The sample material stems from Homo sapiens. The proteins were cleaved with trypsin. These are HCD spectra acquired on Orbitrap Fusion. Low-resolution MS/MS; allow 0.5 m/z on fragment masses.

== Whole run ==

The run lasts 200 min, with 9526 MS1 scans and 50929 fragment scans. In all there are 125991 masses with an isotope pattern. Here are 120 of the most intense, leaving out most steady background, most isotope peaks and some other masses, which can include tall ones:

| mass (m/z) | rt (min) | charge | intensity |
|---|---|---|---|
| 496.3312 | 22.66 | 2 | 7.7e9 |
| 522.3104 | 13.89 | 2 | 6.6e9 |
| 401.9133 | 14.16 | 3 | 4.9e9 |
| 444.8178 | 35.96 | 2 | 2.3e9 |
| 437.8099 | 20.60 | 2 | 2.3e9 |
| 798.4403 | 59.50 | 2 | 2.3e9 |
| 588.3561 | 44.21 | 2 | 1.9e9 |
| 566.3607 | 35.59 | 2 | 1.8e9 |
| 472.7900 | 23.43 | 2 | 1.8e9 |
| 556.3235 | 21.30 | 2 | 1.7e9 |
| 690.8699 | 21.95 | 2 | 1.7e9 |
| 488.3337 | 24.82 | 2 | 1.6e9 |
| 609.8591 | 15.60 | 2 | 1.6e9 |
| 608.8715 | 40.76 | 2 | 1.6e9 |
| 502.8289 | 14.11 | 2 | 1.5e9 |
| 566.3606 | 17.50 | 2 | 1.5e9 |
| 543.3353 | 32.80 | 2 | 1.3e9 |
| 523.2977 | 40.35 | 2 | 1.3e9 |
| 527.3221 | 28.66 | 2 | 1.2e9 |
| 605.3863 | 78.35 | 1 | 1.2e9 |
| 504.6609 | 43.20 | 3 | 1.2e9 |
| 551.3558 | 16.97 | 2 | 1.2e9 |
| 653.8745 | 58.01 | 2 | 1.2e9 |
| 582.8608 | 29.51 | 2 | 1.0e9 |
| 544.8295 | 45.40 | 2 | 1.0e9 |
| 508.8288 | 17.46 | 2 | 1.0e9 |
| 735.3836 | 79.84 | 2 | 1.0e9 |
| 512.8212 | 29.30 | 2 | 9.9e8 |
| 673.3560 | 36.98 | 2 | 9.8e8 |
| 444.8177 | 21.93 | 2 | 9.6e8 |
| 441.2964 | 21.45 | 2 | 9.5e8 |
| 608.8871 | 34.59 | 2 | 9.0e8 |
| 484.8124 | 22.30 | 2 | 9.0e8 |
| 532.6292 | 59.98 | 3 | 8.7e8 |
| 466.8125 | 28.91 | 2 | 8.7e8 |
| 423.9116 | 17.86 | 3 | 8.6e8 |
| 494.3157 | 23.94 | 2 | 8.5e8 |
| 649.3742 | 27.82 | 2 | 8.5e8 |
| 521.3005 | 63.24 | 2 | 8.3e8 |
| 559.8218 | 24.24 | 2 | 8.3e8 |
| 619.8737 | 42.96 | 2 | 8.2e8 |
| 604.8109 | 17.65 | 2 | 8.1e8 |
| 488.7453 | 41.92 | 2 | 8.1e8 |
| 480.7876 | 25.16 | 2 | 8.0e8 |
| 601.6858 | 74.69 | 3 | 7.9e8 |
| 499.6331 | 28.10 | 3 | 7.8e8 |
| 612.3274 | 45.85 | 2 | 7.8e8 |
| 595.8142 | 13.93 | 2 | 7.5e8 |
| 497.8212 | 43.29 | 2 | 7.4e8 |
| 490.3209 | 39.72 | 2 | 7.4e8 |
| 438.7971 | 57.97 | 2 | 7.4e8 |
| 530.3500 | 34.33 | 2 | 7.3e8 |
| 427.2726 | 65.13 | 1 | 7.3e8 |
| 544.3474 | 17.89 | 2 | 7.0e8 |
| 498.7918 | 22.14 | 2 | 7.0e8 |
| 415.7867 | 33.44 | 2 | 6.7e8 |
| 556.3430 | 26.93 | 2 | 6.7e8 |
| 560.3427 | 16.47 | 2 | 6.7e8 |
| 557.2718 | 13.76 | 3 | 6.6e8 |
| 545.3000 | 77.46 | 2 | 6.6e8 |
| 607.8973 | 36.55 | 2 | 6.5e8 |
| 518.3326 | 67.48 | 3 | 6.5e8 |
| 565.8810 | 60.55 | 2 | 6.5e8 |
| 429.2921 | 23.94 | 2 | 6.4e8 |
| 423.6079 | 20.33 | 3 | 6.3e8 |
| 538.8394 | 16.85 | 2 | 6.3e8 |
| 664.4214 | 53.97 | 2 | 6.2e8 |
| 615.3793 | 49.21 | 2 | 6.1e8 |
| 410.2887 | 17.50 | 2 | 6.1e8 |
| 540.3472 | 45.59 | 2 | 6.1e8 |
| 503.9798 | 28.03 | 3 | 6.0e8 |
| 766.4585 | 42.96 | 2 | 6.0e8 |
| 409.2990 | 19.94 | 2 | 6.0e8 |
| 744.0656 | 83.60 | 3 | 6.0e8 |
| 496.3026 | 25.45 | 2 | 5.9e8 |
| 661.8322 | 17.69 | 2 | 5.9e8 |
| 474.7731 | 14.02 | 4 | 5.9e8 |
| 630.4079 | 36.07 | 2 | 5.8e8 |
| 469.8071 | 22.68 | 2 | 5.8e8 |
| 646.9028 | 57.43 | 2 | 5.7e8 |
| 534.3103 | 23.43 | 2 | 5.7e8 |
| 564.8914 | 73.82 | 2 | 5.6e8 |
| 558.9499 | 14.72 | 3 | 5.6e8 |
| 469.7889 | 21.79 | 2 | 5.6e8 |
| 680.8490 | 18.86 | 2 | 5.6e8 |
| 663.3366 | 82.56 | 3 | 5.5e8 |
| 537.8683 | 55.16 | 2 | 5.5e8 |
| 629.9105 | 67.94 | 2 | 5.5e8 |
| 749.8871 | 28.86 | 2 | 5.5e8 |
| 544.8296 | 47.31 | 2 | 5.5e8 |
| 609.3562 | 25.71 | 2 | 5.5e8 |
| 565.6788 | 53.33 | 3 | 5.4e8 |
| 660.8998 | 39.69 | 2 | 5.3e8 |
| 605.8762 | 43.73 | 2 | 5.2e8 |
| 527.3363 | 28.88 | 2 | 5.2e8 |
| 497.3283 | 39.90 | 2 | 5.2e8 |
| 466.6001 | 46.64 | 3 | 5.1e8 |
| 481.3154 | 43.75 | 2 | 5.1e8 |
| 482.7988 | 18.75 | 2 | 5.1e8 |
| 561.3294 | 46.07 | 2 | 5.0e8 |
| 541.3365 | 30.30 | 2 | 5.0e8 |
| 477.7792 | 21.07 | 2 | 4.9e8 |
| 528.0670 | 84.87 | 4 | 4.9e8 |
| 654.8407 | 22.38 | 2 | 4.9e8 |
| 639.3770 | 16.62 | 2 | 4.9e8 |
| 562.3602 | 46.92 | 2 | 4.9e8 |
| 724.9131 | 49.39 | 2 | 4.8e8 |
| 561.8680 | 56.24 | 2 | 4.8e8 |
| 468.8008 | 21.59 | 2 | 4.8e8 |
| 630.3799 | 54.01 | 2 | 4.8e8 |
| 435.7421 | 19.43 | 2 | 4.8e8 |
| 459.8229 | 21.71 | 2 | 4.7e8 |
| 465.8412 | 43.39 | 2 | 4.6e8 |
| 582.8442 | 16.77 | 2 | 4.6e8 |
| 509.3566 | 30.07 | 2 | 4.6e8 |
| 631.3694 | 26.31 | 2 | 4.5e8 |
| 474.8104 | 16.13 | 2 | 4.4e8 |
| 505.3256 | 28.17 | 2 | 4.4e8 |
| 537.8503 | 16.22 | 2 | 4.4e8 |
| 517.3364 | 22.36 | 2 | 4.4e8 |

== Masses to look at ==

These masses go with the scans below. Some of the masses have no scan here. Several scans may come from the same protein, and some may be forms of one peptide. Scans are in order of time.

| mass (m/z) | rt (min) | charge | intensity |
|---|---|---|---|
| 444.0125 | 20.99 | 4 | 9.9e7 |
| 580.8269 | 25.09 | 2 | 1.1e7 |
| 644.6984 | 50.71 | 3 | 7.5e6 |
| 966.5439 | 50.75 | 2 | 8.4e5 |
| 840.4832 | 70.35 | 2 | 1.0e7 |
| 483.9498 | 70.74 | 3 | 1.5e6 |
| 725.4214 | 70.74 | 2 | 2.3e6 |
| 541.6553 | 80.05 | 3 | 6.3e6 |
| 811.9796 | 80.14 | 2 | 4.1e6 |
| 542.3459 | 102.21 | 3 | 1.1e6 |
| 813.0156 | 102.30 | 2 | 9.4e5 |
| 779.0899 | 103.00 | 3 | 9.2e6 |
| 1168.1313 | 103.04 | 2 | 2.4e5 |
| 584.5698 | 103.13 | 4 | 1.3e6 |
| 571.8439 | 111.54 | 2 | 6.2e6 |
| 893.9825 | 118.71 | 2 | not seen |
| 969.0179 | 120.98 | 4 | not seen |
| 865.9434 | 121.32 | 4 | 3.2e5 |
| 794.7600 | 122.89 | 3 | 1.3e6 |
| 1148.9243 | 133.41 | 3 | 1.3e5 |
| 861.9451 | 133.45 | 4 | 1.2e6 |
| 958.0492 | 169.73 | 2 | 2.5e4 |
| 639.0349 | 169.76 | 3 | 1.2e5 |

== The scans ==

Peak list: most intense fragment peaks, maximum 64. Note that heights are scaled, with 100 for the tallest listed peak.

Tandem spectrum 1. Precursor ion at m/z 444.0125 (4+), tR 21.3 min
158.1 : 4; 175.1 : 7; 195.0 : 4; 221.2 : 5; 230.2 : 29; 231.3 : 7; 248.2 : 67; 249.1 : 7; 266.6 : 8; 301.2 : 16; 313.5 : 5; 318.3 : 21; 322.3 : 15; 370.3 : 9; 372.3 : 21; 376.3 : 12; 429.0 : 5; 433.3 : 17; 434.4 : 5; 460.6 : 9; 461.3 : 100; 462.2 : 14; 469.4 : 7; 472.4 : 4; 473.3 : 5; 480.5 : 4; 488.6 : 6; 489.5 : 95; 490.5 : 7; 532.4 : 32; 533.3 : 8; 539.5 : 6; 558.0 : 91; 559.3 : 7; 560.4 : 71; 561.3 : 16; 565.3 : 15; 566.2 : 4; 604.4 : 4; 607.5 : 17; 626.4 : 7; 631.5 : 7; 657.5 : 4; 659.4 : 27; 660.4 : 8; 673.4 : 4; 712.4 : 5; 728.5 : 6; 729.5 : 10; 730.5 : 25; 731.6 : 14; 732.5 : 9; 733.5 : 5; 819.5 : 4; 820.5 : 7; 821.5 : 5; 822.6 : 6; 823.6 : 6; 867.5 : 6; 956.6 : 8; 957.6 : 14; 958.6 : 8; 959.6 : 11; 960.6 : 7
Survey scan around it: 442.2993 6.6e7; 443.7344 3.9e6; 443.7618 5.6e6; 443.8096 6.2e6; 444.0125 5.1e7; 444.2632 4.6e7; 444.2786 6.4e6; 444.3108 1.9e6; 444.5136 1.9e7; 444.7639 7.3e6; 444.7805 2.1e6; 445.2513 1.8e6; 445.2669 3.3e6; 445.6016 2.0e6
Matches: unknown

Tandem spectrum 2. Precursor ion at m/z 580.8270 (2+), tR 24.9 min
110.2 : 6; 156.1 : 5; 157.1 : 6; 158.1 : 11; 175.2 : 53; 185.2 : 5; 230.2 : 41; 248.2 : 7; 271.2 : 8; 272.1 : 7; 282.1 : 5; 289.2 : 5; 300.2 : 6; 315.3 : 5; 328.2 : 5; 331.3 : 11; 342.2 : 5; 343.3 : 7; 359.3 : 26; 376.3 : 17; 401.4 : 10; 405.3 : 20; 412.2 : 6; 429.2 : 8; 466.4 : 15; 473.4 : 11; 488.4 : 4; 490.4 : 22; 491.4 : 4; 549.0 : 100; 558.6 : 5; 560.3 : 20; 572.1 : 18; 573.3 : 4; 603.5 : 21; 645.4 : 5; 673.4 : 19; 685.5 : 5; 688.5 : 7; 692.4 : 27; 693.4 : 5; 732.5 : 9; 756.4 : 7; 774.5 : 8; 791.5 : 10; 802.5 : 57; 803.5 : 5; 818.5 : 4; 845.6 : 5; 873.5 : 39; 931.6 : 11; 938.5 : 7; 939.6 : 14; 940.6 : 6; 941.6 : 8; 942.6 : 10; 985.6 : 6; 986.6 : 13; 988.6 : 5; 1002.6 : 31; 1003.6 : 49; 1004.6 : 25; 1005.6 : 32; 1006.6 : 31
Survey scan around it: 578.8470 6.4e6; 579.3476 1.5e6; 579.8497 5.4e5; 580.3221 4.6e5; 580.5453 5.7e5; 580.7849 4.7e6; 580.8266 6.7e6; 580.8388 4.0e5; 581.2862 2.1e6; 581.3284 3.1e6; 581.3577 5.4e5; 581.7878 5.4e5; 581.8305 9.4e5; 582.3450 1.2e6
Matches: {"[+229.1629]-ENSLEAIR": 0.99}
From: CAP-Gly domain-containing linker protein 1 (CLIP1, P30622)
Labelled peaks:
y7 802.5
y1 175.2
b6 873.5
b1 or y3 359.3
b3 560.3
b4 673.4
prec-H2O²⁺ 572.1
b7 986.6
y1-NH3 158.1
b2 473.4
a1 331.3
y2-NH3 271.2
a5 774.5
y6 688.5
y1-H2O 157.1
y7 13C 803.5
a4 645.4
a6 845.6
y3-NH3 342.2
y4 488.4

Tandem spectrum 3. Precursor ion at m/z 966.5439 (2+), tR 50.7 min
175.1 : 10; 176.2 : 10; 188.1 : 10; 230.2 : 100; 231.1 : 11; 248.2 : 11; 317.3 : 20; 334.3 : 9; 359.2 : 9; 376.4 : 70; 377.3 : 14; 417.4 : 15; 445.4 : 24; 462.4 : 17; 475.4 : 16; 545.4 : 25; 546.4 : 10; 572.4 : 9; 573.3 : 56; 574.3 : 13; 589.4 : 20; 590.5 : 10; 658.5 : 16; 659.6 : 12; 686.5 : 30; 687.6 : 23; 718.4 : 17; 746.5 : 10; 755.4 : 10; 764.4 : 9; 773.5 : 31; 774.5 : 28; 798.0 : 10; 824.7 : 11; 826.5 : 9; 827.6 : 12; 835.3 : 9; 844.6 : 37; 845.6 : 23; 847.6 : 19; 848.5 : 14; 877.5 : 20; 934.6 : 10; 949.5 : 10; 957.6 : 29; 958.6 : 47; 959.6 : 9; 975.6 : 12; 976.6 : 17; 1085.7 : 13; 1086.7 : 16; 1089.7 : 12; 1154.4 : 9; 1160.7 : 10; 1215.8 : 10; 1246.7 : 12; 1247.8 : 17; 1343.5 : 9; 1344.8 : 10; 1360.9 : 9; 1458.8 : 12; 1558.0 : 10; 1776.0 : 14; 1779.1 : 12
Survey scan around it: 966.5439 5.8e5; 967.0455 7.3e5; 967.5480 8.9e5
Matches: {"[+229.1629]-SQQLSALQEENVK[+229.1629]": 0.99}
From: CAP-Gly domain-containing linker protein 1 (CLIP1, P30622)
Labelled peaks:
y1 376.4
b3 573.3
b6 844.6
b5 773.5
b4 686.5
a3 545.4
b2 445.4
b6 13C 845.6
b1 317.3
y3 589.4
y5 847.6
y4 718.4
y2 475.4
a4 658.5
a2 417.4
y1 13C 377.3
b3 13C 574.3
b8 1085.7
y6 975.6
y9 1246.7
b6-NH3 827.6
b5-H2O 755.4
y1-NH3 359.2
b6-H2O 826.5
y3-NH3 572.4

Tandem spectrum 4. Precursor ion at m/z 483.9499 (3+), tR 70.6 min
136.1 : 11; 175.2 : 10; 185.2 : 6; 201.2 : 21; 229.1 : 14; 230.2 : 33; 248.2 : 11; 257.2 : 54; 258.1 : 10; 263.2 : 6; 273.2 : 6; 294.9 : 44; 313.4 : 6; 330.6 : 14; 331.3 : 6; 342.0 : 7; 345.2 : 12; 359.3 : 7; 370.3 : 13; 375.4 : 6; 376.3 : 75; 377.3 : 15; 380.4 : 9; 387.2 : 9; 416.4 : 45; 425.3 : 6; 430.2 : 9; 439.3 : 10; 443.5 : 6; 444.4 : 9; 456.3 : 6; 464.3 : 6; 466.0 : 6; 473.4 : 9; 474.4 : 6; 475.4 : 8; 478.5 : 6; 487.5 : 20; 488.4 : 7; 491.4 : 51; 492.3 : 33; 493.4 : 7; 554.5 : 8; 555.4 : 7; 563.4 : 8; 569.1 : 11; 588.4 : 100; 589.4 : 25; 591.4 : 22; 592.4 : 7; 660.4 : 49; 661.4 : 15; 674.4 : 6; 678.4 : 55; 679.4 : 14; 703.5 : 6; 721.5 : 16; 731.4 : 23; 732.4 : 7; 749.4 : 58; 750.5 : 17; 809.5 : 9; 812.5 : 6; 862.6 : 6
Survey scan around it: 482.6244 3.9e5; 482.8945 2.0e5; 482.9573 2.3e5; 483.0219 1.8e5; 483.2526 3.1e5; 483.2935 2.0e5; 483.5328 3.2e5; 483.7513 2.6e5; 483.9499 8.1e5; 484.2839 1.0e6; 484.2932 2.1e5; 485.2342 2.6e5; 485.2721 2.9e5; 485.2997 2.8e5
Matches: {"[+229.1629]-DFVSALPDK[+229.1629]": 0.99}
From: Multidrug resistance-associated protein 1 (ABCC1, P33527)
Labelled peaks:
y3 588.4
y1 376.3
b5 749.4
b4 678.4
y2 491.4
b4-H2O 660.4
y3²⁺ 294.9
y3 13C 589.4
b5-H2O 731.4
b3 591.4
b5 13C 750.5
y1 13C 377.3
b4-H2O 13C 661.4
b4 13C 679.4
b1 345.2
y6²⁺ 430.2
y5²⁺ 387.2
a3 563.4
b5-H2O 13C 732.4
y1-NH3 359.3
b3 13C 592.4
b6 862.6
a2 464.3
b5²⁺ 375.4

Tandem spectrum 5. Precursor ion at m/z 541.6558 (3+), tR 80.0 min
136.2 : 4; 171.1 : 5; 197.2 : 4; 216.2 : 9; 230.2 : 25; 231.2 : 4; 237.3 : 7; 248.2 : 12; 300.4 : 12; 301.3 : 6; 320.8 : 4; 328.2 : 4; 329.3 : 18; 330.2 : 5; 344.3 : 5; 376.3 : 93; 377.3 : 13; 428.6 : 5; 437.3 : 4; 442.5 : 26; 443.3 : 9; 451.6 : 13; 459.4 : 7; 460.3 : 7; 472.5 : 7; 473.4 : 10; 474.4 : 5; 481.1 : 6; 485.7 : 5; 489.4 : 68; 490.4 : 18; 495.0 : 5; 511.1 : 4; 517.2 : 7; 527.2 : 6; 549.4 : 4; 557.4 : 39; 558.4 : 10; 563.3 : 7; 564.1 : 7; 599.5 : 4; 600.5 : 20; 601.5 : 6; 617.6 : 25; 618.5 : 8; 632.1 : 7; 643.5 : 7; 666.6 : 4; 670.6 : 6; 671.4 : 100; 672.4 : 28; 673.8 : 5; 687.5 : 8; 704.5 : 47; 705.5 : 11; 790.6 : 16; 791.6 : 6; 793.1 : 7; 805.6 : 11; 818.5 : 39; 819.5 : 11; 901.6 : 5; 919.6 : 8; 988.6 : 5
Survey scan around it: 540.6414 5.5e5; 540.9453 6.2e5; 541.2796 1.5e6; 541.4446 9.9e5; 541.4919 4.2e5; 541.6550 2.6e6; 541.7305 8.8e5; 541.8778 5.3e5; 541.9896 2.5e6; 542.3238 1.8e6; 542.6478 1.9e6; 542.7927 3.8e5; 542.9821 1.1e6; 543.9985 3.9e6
Matches: {"[+229.1629]-VIDNFTSQLK[+229.1629]": 0.99}
From: CAP-Gly domain-containing linker protein 1 (CLIP1, P30622)
Labelled peaks:
b4 671.4
y1 376.3
y2 489.4
y4 704.5
b5 818.5
b3 557.4
b4 13C 672.4
b2 442.5
y3 617.6
y3-NH3 600.5
b1 329.3
y2 13C 490.4
y1 13C 377.3
b5 13C 819.5
y4 13C 705.5
y5 805.6
b3 13C 558.4
b2 13C 443.3
b6 919.6
y4-NH3 687.5
y3 13C 618.5
b6²⁺ 460.3
y2-NH3 472.5
a4 643.5
y3-NH3 13C 601.5
b7-H2O 988.6
y3-H2O 599.5

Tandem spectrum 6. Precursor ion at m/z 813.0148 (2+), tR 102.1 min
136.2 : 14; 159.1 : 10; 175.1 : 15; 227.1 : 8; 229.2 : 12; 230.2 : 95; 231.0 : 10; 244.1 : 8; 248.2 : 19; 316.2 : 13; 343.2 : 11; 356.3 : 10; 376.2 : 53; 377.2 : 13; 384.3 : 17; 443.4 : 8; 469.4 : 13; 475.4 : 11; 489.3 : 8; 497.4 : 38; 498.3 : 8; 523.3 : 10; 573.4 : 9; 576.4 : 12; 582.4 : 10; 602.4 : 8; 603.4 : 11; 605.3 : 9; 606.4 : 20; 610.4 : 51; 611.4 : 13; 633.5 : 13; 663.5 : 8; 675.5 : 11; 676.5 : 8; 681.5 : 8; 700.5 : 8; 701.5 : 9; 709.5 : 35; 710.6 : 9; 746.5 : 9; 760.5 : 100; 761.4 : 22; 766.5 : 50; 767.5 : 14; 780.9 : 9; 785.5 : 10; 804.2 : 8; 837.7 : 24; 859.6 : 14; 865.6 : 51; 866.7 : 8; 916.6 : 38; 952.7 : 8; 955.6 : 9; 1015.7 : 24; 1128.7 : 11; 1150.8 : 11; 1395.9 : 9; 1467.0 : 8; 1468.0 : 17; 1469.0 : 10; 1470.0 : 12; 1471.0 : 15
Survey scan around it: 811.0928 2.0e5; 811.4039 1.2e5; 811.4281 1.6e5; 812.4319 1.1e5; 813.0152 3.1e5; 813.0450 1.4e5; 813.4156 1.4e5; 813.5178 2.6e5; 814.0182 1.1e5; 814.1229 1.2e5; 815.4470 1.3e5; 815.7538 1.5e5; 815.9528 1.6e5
Matches: {"[+229.1629]-PGLLVGVPGMVK[+229.1629]": 0.99}
From: Glutathione hydrolase 7 (GGT7, Q9UJ14)
Labelled peaks:
y5 760.5
y1 376.2
b4 610.4
b7 865.6
b6 766.5
b3 497.4
y7 916.6
b5 709.5
y8 1015.7
y5 13C 761.4
y3 606.4
b2 384.3
b6 13C 767.5
y6 859.6
b4 13C 611.4
y1 13C 377.2
a3 469.4
y2 475.4
b10 1150.8
y9 1128.7
a4 582.4
a2 356.3
b5 13C 710.6
prec-H2O²⁺ 804.2
b7 13C 866.7
y4 663.5
a5 681.5
b3 13C 498.3

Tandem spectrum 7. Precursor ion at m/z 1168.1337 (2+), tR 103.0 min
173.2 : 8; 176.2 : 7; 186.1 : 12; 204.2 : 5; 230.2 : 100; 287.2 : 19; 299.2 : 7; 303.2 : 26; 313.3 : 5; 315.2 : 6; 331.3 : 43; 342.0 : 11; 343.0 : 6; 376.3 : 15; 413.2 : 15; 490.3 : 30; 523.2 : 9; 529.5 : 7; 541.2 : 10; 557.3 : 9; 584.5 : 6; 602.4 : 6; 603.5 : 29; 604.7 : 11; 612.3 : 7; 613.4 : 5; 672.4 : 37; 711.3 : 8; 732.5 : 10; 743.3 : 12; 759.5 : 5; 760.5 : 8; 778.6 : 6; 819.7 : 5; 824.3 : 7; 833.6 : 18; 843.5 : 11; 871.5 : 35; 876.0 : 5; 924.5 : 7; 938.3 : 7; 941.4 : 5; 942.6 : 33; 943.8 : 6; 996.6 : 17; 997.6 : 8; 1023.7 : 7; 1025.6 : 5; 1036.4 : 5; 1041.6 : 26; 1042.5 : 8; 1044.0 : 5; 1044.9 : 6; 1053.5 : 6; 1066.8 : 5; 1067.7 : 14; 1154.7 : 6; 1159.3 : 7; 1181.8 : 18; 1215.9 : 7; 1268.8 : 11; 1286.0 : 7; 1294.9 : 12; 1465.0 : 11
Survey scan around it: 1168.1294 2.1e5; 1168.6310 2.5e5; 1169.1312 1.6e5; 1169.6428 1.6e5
Matches: {"[+229.1629]-TPEDAQAVINAYTEINK[+229.1629]": 0.99}
From: La-related protein 7 (LARP7, Q4G0J3)
Labelled peaks:
b1 331.3
b4 672.4
b6 871.5
b7 942.6
y2 490.3
y3 603.5
a1 303.2
b8 1041.6
y5 833.6
y8 1181.8
y6 996.6
y1 376.3
y7 1067.7
y9 1294.9
b5 743.3
b10 1268.8
y11 1465.0
y3 13C 604.7
a6 843.5
y4 732.5
b3 557.3
y6 13C 997.6
b8 13C 1042.5
b8-H2O 1023.7
prec-H2O²⁺ 1159.3
b7-H2O 924.5
a3 529.5
b9 1154.7

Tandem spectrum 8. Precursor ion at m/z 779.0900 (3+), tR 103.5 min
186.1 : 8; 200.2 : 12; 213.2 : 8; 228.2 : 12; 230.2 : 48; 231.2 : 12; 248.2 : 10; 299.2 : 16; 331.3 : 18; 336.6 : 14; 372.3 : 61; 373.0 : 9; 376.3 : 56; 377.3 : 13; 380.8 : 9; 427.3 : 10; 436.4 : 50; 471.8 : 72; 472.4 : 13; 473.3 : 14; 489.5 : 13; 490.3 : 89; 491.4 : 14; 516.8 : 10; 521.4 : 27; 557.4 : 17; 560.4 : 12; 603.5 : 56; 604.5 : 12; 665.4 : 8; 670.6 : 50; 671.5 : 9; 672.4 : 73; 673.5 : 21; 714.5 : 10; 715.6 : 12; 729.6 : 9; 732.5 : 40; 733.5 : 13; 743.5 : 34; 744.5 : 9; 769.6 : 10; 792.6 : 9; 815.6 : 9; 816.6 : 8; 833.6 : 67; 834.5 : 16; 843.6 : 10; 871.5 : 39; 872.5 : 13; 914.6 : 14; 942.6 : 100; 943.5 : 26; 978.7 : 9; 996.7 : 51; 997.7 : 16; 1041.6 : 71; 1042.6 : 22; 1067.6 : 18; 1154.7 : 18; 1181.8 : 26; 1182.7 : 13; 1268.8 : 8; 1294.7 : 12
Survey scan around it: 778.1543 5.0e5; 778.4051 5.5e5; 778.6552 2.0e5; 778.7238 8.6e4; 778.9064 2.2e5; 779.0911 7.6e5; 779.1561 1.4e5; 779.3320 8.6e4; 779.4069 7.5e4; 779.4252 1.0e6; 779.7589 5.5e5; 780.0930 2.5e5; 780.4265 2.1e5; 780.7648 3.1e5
Same neutral mass as scan 7, at another charge. Recurring here: scan 7's y2, y3, y4, y5, y6, y7, y8 and y9.
Matches: {"[+229.1629]-TPEDAQAVINAYTEINK[+229.1629]": 0.99}
From: La-related protein 7 (LARP7, Q4G0J3)
Labelled peaks:
b7 942.6
y2 490.3
b4 672.4
b7²⁺ 471.8
b8 1041.6
y5 833.6
b5²⁺ 372.3
y3 603.5
y1 376.3
y6 996.7
b11²⁺ 670.6
b6²⁺ 436.4
y4 732.5
b6 871.5
b5 743.5
b8²⁺ 521.4
y8 1181.8
b7 13C 943.5
b8 13C 1042.6
b4 13C 673.5
b9 1154.7
b1 331.3
y7 1067.6
b3 557.4
y5 13C 834.5
y6 13C 997.7
y2 13C 491.4
a7 or b15-H2O²⁺ 914.6
y8 13C 1182.7
y2-H2O 472.4
b6 13C 872.5
y1 13C 377.3
y4 13C 733.5
y9 1294.7
y3 13C 604.5
y4-H2O 714.5
y5-H2O 815.6
b5 13C 744.5
y6-H2O 978.7
b10 1268.8

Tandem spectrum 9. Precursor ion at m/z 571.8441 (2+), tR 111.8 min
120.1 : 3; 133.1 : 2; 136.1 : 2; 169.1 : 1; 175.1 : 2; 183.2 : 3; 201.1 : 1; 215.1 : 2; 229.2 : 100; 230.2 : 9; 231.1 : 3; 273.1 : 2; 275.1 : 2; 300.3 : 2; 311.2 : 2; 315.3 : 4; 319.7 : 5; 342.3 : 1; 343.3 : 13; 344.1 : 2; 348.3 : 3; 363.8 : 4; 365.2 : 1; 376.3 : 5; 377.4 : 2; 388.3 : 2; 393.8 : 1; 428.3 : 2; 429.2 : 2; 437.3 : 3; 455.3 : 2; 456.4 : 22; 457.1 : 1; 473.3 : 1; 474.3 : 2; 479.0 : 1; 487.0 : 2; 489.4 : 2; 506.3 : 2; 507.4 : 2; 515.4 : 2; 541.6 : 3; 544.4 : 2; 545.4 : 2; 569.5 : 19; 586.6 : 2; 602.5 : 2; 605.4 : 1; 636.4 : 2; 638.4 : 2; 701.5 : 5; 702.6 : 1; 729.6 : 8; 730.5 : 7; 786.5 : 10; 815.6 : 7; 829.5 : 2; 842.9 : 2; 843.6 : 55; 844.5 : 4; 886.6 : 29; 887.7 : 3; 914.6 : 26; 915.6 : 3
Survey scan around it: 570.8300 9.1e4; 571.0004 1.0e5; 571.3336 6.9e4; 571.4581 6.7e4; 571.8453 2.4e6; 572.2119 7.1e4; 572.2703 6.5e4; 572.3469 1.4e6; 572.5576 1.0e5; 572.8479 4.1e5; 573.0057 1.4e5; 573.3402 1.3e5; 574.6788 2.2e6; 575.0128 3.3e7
Matches: {"[+229.1629]-LLLC[+57.0215]GGAPL": 0.99}
From: Fatty acid CoA ligase Acsl3 (ACSL3, O95573)
Labelled peaks:
y2 229.2
b6 843.6
a7 886.6
b7 914.6
b2 456.4
b3 569.5
b1 343.3
b5 786.5
b4 729.6
a6 815.6
a4 701.5
a1 315.3
b6 13C 844.5
a3 541.6
b7 13C 915.6
a2 428.3

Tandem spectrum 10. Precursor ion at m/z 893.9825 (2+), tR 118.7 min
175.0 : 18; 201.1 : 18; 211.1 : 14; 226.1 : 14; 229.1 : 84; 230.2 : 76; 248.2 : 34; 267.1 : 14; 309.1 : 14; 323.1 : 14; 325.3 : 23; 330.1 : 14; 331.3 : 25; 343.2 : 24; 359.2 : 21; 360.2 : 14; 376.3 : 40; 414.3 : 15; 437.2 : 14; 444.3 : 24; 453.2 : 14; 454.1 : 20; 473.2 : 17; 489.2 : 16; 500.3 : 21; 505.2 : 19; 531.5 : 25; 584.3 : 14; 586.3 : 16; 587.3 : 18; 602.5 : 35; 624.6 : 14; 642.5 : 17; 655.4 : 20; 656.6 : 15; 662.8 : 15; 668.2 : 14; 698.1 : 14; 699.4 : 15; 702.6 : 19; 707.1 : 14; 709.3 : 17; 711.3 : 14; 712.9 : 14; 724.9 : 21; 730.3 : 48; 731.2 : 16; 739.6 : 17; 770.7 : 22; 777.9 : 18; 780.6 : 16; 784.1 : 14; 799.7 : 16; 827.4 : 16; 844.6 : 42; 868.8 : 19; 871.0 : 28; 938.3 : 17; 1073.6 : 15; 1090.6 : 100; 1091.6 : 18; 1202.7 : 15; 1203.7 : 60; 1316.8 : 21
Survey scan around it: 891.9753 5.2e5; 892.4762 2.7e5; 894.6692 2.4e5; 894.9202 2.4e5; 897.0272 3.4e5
Matches: {"[+229.1629]-TISAQNMDILQNPL": 0.99}
From: Alpha-N-acetylgalactosaminidase (NAGA, P17050)
Labelled peaks:
b8 1090.6
y2 229.1
b9 1203.7
b5 730.3
b6 844.6
b4 602.5
b1 331.3
b3 531.5
y3 343.2
b2 444.3
y3-H2O 325.3
b10 1316.8
a5 702.6
b8 13C 1091.6
b5 13C 731.2
b6-NH3 827.4
b8-NH3 1073.6
y4-H2O 453.2
y5 584.3

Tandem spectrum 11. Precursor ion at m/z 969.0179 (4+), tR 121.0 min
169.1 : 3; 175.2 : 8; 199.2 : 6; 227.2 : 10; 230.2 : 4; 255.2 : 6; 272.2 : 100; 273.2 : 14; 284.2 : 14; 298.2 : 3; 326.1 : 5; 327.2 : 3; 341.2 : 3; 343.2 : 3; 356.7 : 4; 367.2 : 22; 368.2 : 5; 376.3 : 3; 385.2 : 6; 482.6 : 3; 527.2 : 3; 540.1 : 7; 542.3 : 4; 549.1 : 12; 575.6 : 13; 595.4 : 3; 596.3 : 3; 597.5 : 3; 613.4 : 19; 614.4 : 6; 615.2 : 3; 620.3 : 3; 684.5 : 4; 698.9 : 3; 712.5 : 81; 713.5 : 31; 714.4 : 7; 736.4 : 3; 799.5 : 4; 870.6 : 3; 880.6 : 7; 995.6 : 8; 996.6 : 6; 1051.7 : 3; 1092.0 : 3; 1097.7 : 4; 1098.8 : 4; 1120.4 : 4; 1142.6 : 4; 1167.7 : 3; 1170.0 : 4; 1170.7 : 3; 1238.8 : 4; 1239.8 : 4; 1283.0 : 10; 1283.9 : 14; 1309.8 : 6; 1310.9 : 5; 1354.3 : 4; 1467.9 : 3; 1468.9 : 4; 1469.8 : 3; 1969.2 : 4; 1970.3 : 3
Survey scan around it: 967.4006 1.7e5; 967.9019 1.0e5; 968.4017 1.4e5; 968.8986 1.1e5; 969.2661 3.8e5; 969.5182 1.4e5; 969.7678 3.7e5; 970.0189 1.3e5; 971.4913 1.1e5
Matches: {"[+229.1629]-PQSAVPADTAAAPEVGPVLRPLYMDVQATTPLDPR": 0.98}
From: Cysteine desulfurase (NFS1, Q9Y697)
Labelled peaks:
y2 272.2
b5 712.5
b5 13C 713.5
b4 613.4
b10-H2O²⁺ 575.6
b9²⁺ 549.1
y23²⁺ 1283.0
b8 995.6
y1 175.2
b7 880.6
y2-NH3 255.2
b8 13C 996.6
b4 13C 614.4
b12 1309.8
b12 13C 1310.9
y10 1097.7
y7 799.5
a5 684.5
b3 542.3
y20²⁺ 1120.4
y17-NH3 1969.2
b11 1238.8
y10 13C 1098.8
y8 870.6
b4-NH3 596.3
b10 1167.7
y17-NH3 13C 1970.3
b4-H2O 595.4

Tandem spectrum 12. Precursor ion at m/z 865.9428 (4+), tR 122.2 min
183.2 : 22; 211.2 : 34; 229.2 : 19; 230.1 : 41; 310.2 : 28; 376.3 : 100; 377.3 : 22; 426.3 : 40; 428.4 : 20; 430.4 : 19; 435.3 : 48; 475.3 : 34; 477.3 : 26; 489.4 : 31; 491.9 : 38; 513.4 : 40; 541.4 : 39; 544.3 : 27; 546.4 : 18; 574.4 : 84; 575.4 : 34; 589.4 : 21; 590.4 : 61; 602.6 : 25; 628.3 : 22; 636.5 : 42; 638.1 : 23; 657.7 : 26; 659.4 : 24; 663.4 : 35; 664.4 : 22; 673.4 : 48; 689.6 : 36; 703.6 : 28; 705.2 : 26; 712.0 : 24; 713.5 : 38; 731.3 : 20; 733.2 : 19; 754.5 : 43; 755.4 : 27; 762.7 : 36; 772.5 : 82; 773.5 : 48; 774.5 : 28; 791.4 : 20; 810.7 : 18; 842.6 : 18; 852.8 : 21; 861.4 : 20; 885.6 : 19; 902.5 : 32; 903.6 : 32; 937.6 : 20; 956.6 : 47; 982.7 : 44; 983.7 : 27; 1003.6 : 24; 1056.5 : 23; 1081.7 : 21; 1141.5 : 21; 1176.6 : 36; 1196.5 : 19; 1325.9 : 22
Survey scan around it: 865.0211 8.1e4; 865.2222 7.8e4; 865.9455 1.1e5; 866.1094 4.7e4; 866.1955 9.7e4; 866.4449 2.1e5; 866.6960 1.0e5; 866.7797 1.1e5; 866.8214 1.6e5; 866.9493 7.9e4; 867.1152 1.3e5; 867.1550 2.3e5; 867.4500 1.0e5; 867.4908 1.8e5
Matches: {"[+229.1629]-SGTVPTPLVVGLGAAC[+57.0215]EVAQQEM[+15.9949]EYDHK[+229.1629]": 0.99}
From: Cysteine desulfurase (NFS1, Q9Y697)
Labelled peaks:
y1 376.3
b4 574.4
b6 772.5
b6 13C 773.5
y13²⁺ 956.6
b8 982.7
b6-H2O 754.5
y2 513.4
b4 13C 575.4
b3 475.3
b8 13C 983.7
b6-H2O 13C 755.4
y1 13C 377.3
y3 628.3
y18²⁺ 1141.5
b9 1081.7
y4 791.4
y7 1196.5
a4 546.4

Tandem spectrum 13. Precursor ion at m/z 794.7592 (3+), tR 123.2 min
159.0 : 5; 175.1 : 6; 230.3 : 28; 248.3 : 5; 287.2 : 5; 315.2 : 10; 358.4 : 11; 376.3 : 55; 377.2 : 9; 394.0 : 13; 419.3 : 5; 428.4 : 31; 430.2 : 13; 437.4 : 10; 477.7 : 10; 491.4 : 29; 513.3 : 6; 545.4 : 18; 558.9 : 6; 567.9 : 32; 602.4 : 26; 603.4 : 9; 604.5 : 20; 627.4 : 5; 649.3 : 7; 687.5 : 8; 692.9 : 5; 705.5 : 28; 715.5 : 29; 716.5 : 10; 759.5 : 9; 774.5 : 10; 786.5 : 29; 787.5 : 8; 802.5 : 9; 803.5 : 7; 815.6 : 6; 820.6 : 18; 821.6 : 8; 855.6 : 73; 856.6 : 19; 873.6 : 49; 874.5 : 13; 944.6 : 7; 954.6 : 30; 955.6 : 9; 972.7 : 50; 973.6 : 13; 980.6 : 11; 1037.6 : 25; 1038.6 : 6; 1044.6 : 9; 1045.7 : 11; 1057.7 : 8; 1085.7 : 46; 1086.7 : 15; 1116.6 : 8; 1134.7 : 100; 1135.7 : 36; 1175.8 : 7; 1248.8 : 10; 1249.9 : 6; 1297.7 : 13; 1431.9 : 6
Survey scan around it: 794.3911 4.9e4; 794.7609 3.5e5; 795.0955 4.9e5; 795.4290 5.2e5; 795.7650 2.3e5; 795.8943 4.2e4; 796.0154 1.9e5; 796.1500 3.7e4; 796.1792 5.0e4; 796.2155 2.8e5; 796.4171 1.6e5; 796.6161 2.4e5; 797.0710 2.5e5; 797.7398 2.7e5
Matches: {"[+229.1629]-SLDGLASVLYPGC[+57.0215]DTLDK[+229.1629]": 0.99}
From: Fatty acid CoA ligase Acsl3 (ACSL3, O95573)
Labelled peaks:
y8 1134.7
b7-H2O 855.6
y1 376.3
b8 972.7
b7 873.6
b9 1085.7
y8 13C 1135.7
y8²⁺ 567.9
b8-H2O 954.6
b6 786.5
b5 715.5
y2 491.4
y4 705.5
b4 602.4
y7 1037.6
y3 604.5
b7-H2O 13C 856.6
y5 820.6
b3 545.4
b9 13C 1086.7
b7 13C 874.5
b2 430.2
b8 13C 973.6
y9 1297.7
b6²⁺ 394.0
y1-H2O or b5²⁺ 358.4
y6 980.6
b7²⁺ 437.4
b5 13C 716.5
b10 1248.8
b8-H2O 13C 955.6
b4 13C 603.4
y1 13C 377.2
y5-H2O 802.5
y4-H2O or a5 687.5
b6 13C 787.5
y5 13C 821.6
y8-H2O 1116.6
a8 944.6
y9²⁺ 649.3
y7 13C 1038.6
b10 13C 1249.9
b12-H2O²⁺ 692.9

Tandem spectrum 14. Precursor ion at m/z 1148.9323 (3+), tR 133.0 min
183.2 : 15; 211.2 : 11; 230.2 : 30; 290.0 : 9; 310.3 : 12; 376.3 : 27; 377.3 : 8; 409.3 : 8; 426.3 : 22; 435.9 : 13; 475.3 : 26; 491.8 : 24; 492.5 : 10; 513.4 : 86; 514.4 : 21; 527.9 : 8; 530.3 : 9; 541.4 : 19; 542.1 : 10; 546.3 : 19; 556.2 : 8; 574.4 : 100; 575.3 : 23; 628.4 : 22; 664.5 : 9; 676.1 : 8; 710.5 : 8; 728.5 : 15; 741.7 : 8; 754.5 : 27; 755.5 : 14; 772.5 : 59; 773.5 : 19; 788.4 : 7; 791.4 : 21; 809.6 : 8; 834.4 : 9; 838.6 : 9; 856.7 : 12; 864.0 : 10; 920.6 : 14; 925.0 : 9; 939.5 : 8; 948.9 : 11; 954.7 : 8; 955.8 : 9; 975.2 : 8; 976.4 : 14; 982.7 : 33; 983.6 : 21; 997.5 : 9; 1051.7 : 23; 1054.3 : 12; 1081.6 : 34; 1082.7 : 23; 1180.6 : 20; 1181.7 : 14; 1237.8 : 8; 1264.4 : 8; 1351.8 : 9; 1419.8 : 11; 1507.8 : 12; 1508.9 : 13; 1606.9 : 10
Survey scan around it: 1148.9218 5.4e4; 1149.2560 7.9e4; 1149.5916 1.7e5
Relative to scan 12, this peptide measures about 15.97 Da lighter. The peaks in common include scan 12's b4, b6, b8, b9, y1, y2, y3 and y4. Shifted by that mass: that scan's y7 to 1180.6.
Matches: {"[+229.1629]-SGTVPTPLVVGLGAAC[+57.0215]EVAQQEMEYDHK[+229.1629]": 0.90}
From: Cysteine desulfurase (NFS1, Q9Y697)
Labelled peaks:
b4 574.4
y2 513.4
b6 772.5
b9 1081.6
b8 982.7
y1 376.3
b6-H2O or y10²⁺ 754.5
b3 475.3
y6 1051.7
b4 13C 575.3
b9 13C 1082.7
y3 628.4
b8 13C 983.6
y4 791.4
y2 13C 514.4
y7 1180.6
b9²⁺ 541.4
y5 920.6
y7 13C 1181.7
y10 13C 1508.9
y10 1507.8
y9-NH3 1419.8
y11 1606.9
b12²⁺ 676.1
b11 1237.8
y1 13C 377.3
y13-H2O²⁺ 939.5
y14-H2O²⁺ 975.2

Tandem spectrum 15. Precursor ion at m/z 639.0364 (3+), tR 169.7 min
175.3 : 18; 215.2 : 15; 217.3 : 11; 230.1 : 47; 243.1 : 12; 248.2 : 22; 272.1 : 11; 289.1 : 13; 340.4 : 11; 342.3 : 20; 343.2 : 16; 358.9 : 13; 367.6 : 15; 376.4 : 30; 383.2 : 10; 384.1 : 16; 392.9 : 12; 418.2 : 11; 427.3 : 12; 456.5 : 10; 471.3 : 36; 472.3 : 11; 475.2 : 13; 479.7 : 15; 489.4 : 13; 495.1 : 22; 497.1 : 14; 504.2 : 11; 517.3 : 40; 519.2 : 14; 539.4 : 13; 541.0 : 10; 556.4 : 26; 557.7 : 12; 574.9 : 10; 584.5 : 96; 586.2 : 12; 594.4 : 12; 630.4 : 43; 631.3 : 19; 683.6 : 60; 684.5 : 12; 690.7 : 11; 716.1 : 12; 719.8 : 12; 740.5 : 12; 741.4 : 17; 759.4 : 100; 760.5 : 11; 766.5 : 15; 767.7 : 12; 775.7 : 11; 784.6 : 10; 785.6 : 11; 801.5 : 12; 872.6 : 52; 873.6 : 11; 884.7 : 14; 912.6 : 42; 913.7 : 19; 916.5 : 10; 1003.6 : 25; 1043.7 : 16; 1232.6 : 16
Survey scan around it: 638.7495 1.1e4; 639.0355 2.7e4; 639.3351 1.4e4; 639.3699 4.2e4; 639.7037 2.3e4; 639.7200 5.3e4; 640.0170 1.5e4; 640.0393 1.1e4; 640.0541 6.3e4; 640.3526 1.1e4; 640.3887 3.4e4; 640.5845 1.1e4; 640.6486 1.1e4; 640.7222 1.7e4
Matches: {"[+229.1629]-IQIVTQMLELVENR": 0.99}
From: Inhibitor of growth protein 2 (ING2, Q9H160)
Labelled peaks:
y6 759.4
b3 584.5
b4 683.6
y7 872.6
y5 630.4
b6 912.6
y4 517.3
b2 471.3
a3 556.4
y8 1003.6
b6 13C 913.7
y5 13C 631.3
y1 175.3
y6-H2O 741.4
b7 1043.7
y10 1232.6
y2 289.1
b4 13C 684.5
b11-H2O²⁺ 740.5
b2 13C 472.3
y2-NH3 272.1
y3 418.2
y6 13C 760.5
y7 13C 873.6
b5 784.6

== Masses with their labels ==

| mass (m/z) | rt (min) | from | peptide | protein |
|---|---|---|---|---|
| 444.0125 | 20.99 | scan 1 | unknown | - |
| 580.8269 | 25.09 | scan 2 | [+229.1629]-ENSLEAIR | CLIP1 |
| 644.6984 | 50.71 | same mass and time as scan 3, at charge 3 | [+229.1629]-SQQLSALQEENVK[+229.1629] | CLIP1 |
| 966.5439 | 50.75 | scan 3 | [+229.1629]-SQQLSALQEENVK[+229.1629] | CLIP1 |
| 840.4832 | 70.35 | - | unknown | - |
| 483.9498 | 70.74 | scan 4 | [+229.1629]-DFVSALPDK[+229.1629] | ABCC1 |
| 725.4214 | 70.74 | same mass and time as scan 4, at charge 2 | [+229.1629]-DFVSALPDK[+229.1629] | ABCC1 |
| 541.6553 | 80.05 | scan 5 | [+229.1629]-VIDNFTSQLK[+229.1629] | CLIP1 |
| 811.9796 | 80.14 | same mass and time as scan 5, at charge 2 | [+229.1629]-VIDNFTSQLK[+229.1629] | CLIP1 |
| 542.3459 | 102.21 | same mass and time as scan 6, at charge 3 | [+229.1629]-PGLLVGVPGMVK[+229.1629] | GGT7 |
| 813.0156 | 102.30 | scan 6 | [+229.1629]-PGLLVGVPGMVK[+229.1629] | GGT7 |
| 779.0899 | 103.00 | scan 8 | [+229.1629]-TPEDAQAVINAYTEINK[+229.1629] | LARP7 |
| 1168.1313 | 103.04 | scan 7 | [+229.1629]-TPEDAQAVINAYTEINK[+229.1629] | LARP7 |
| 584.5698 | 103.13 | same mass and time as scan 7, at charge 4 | [+229.1629]-TPEDAQAVINAYTEINK[+229.1629] | LARP7 |
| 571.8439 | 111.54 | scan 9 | [+229.1629]-LLLC[+57.0215]GGAPL | ACSL3 |
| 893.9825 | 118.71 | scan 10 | [+229.1629]-TISAQNMDILQNPL | NAGA |
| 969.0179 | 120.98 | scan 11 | [+229.1629]-PQSAVPADTAAAPEVGPVLRPLYMDVQATTPLDPR | NFS1 |
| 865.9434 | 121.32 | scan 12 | [+229.1629]-SGTVPTPLVVGLGAAC[+57.0215]EVAQQEM[+15.9949]EYDHK[+229.1629] | NFS1 |
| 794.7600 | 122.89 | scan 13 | [+229.1629]-SLDGLASVLYPGC[+57.0215]DTLDK[+229.1629] | ACSL3 |
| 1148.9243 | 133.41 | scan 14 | [+229.1629]-SGTVPTPLVVGLGAAC[+57.0215]EVAQQEMEYDHK[+229.1629] | NFS1 |
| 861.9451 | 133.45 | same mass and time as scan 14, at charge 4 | [+229.1629]-SGTVPTPLVVGLGAAC[+57.0215]EVAQQEMEYDHK[+229.1629] | NFS1 |
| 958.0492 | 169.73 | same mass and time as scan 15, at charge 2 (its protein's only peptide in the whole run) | [+229.1629]-IQIVTQMLELVENR | ING2 (rests on one peptide) |
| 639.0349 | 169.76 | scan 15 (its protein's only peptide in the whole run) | [+229.1629]-IQIVTQMLELVENR | ING2 (rests on one peptide) |

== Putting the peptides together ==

- Scans 2, 3 and 5: 3 peptides of CAP-Gly domain-containing linker protein 1 (CLIP1, P30622). These scans cover residues 707-714, 758-767 and 1169-1181 of its 1438 residues.
- Scans 9 and 13: 2 peptides of Fatty acid CoA ligase Acsl3 (ACSL3, O95573). These scans cover residues 73-90 and 447-455 of its 720 residues.
- Scans 11, 12 and 14: 2 peptides of Cysteine desulfurase (NFS1, Q9Y697). These scans cover residues 38-72 and 293-320 of its 457 residues.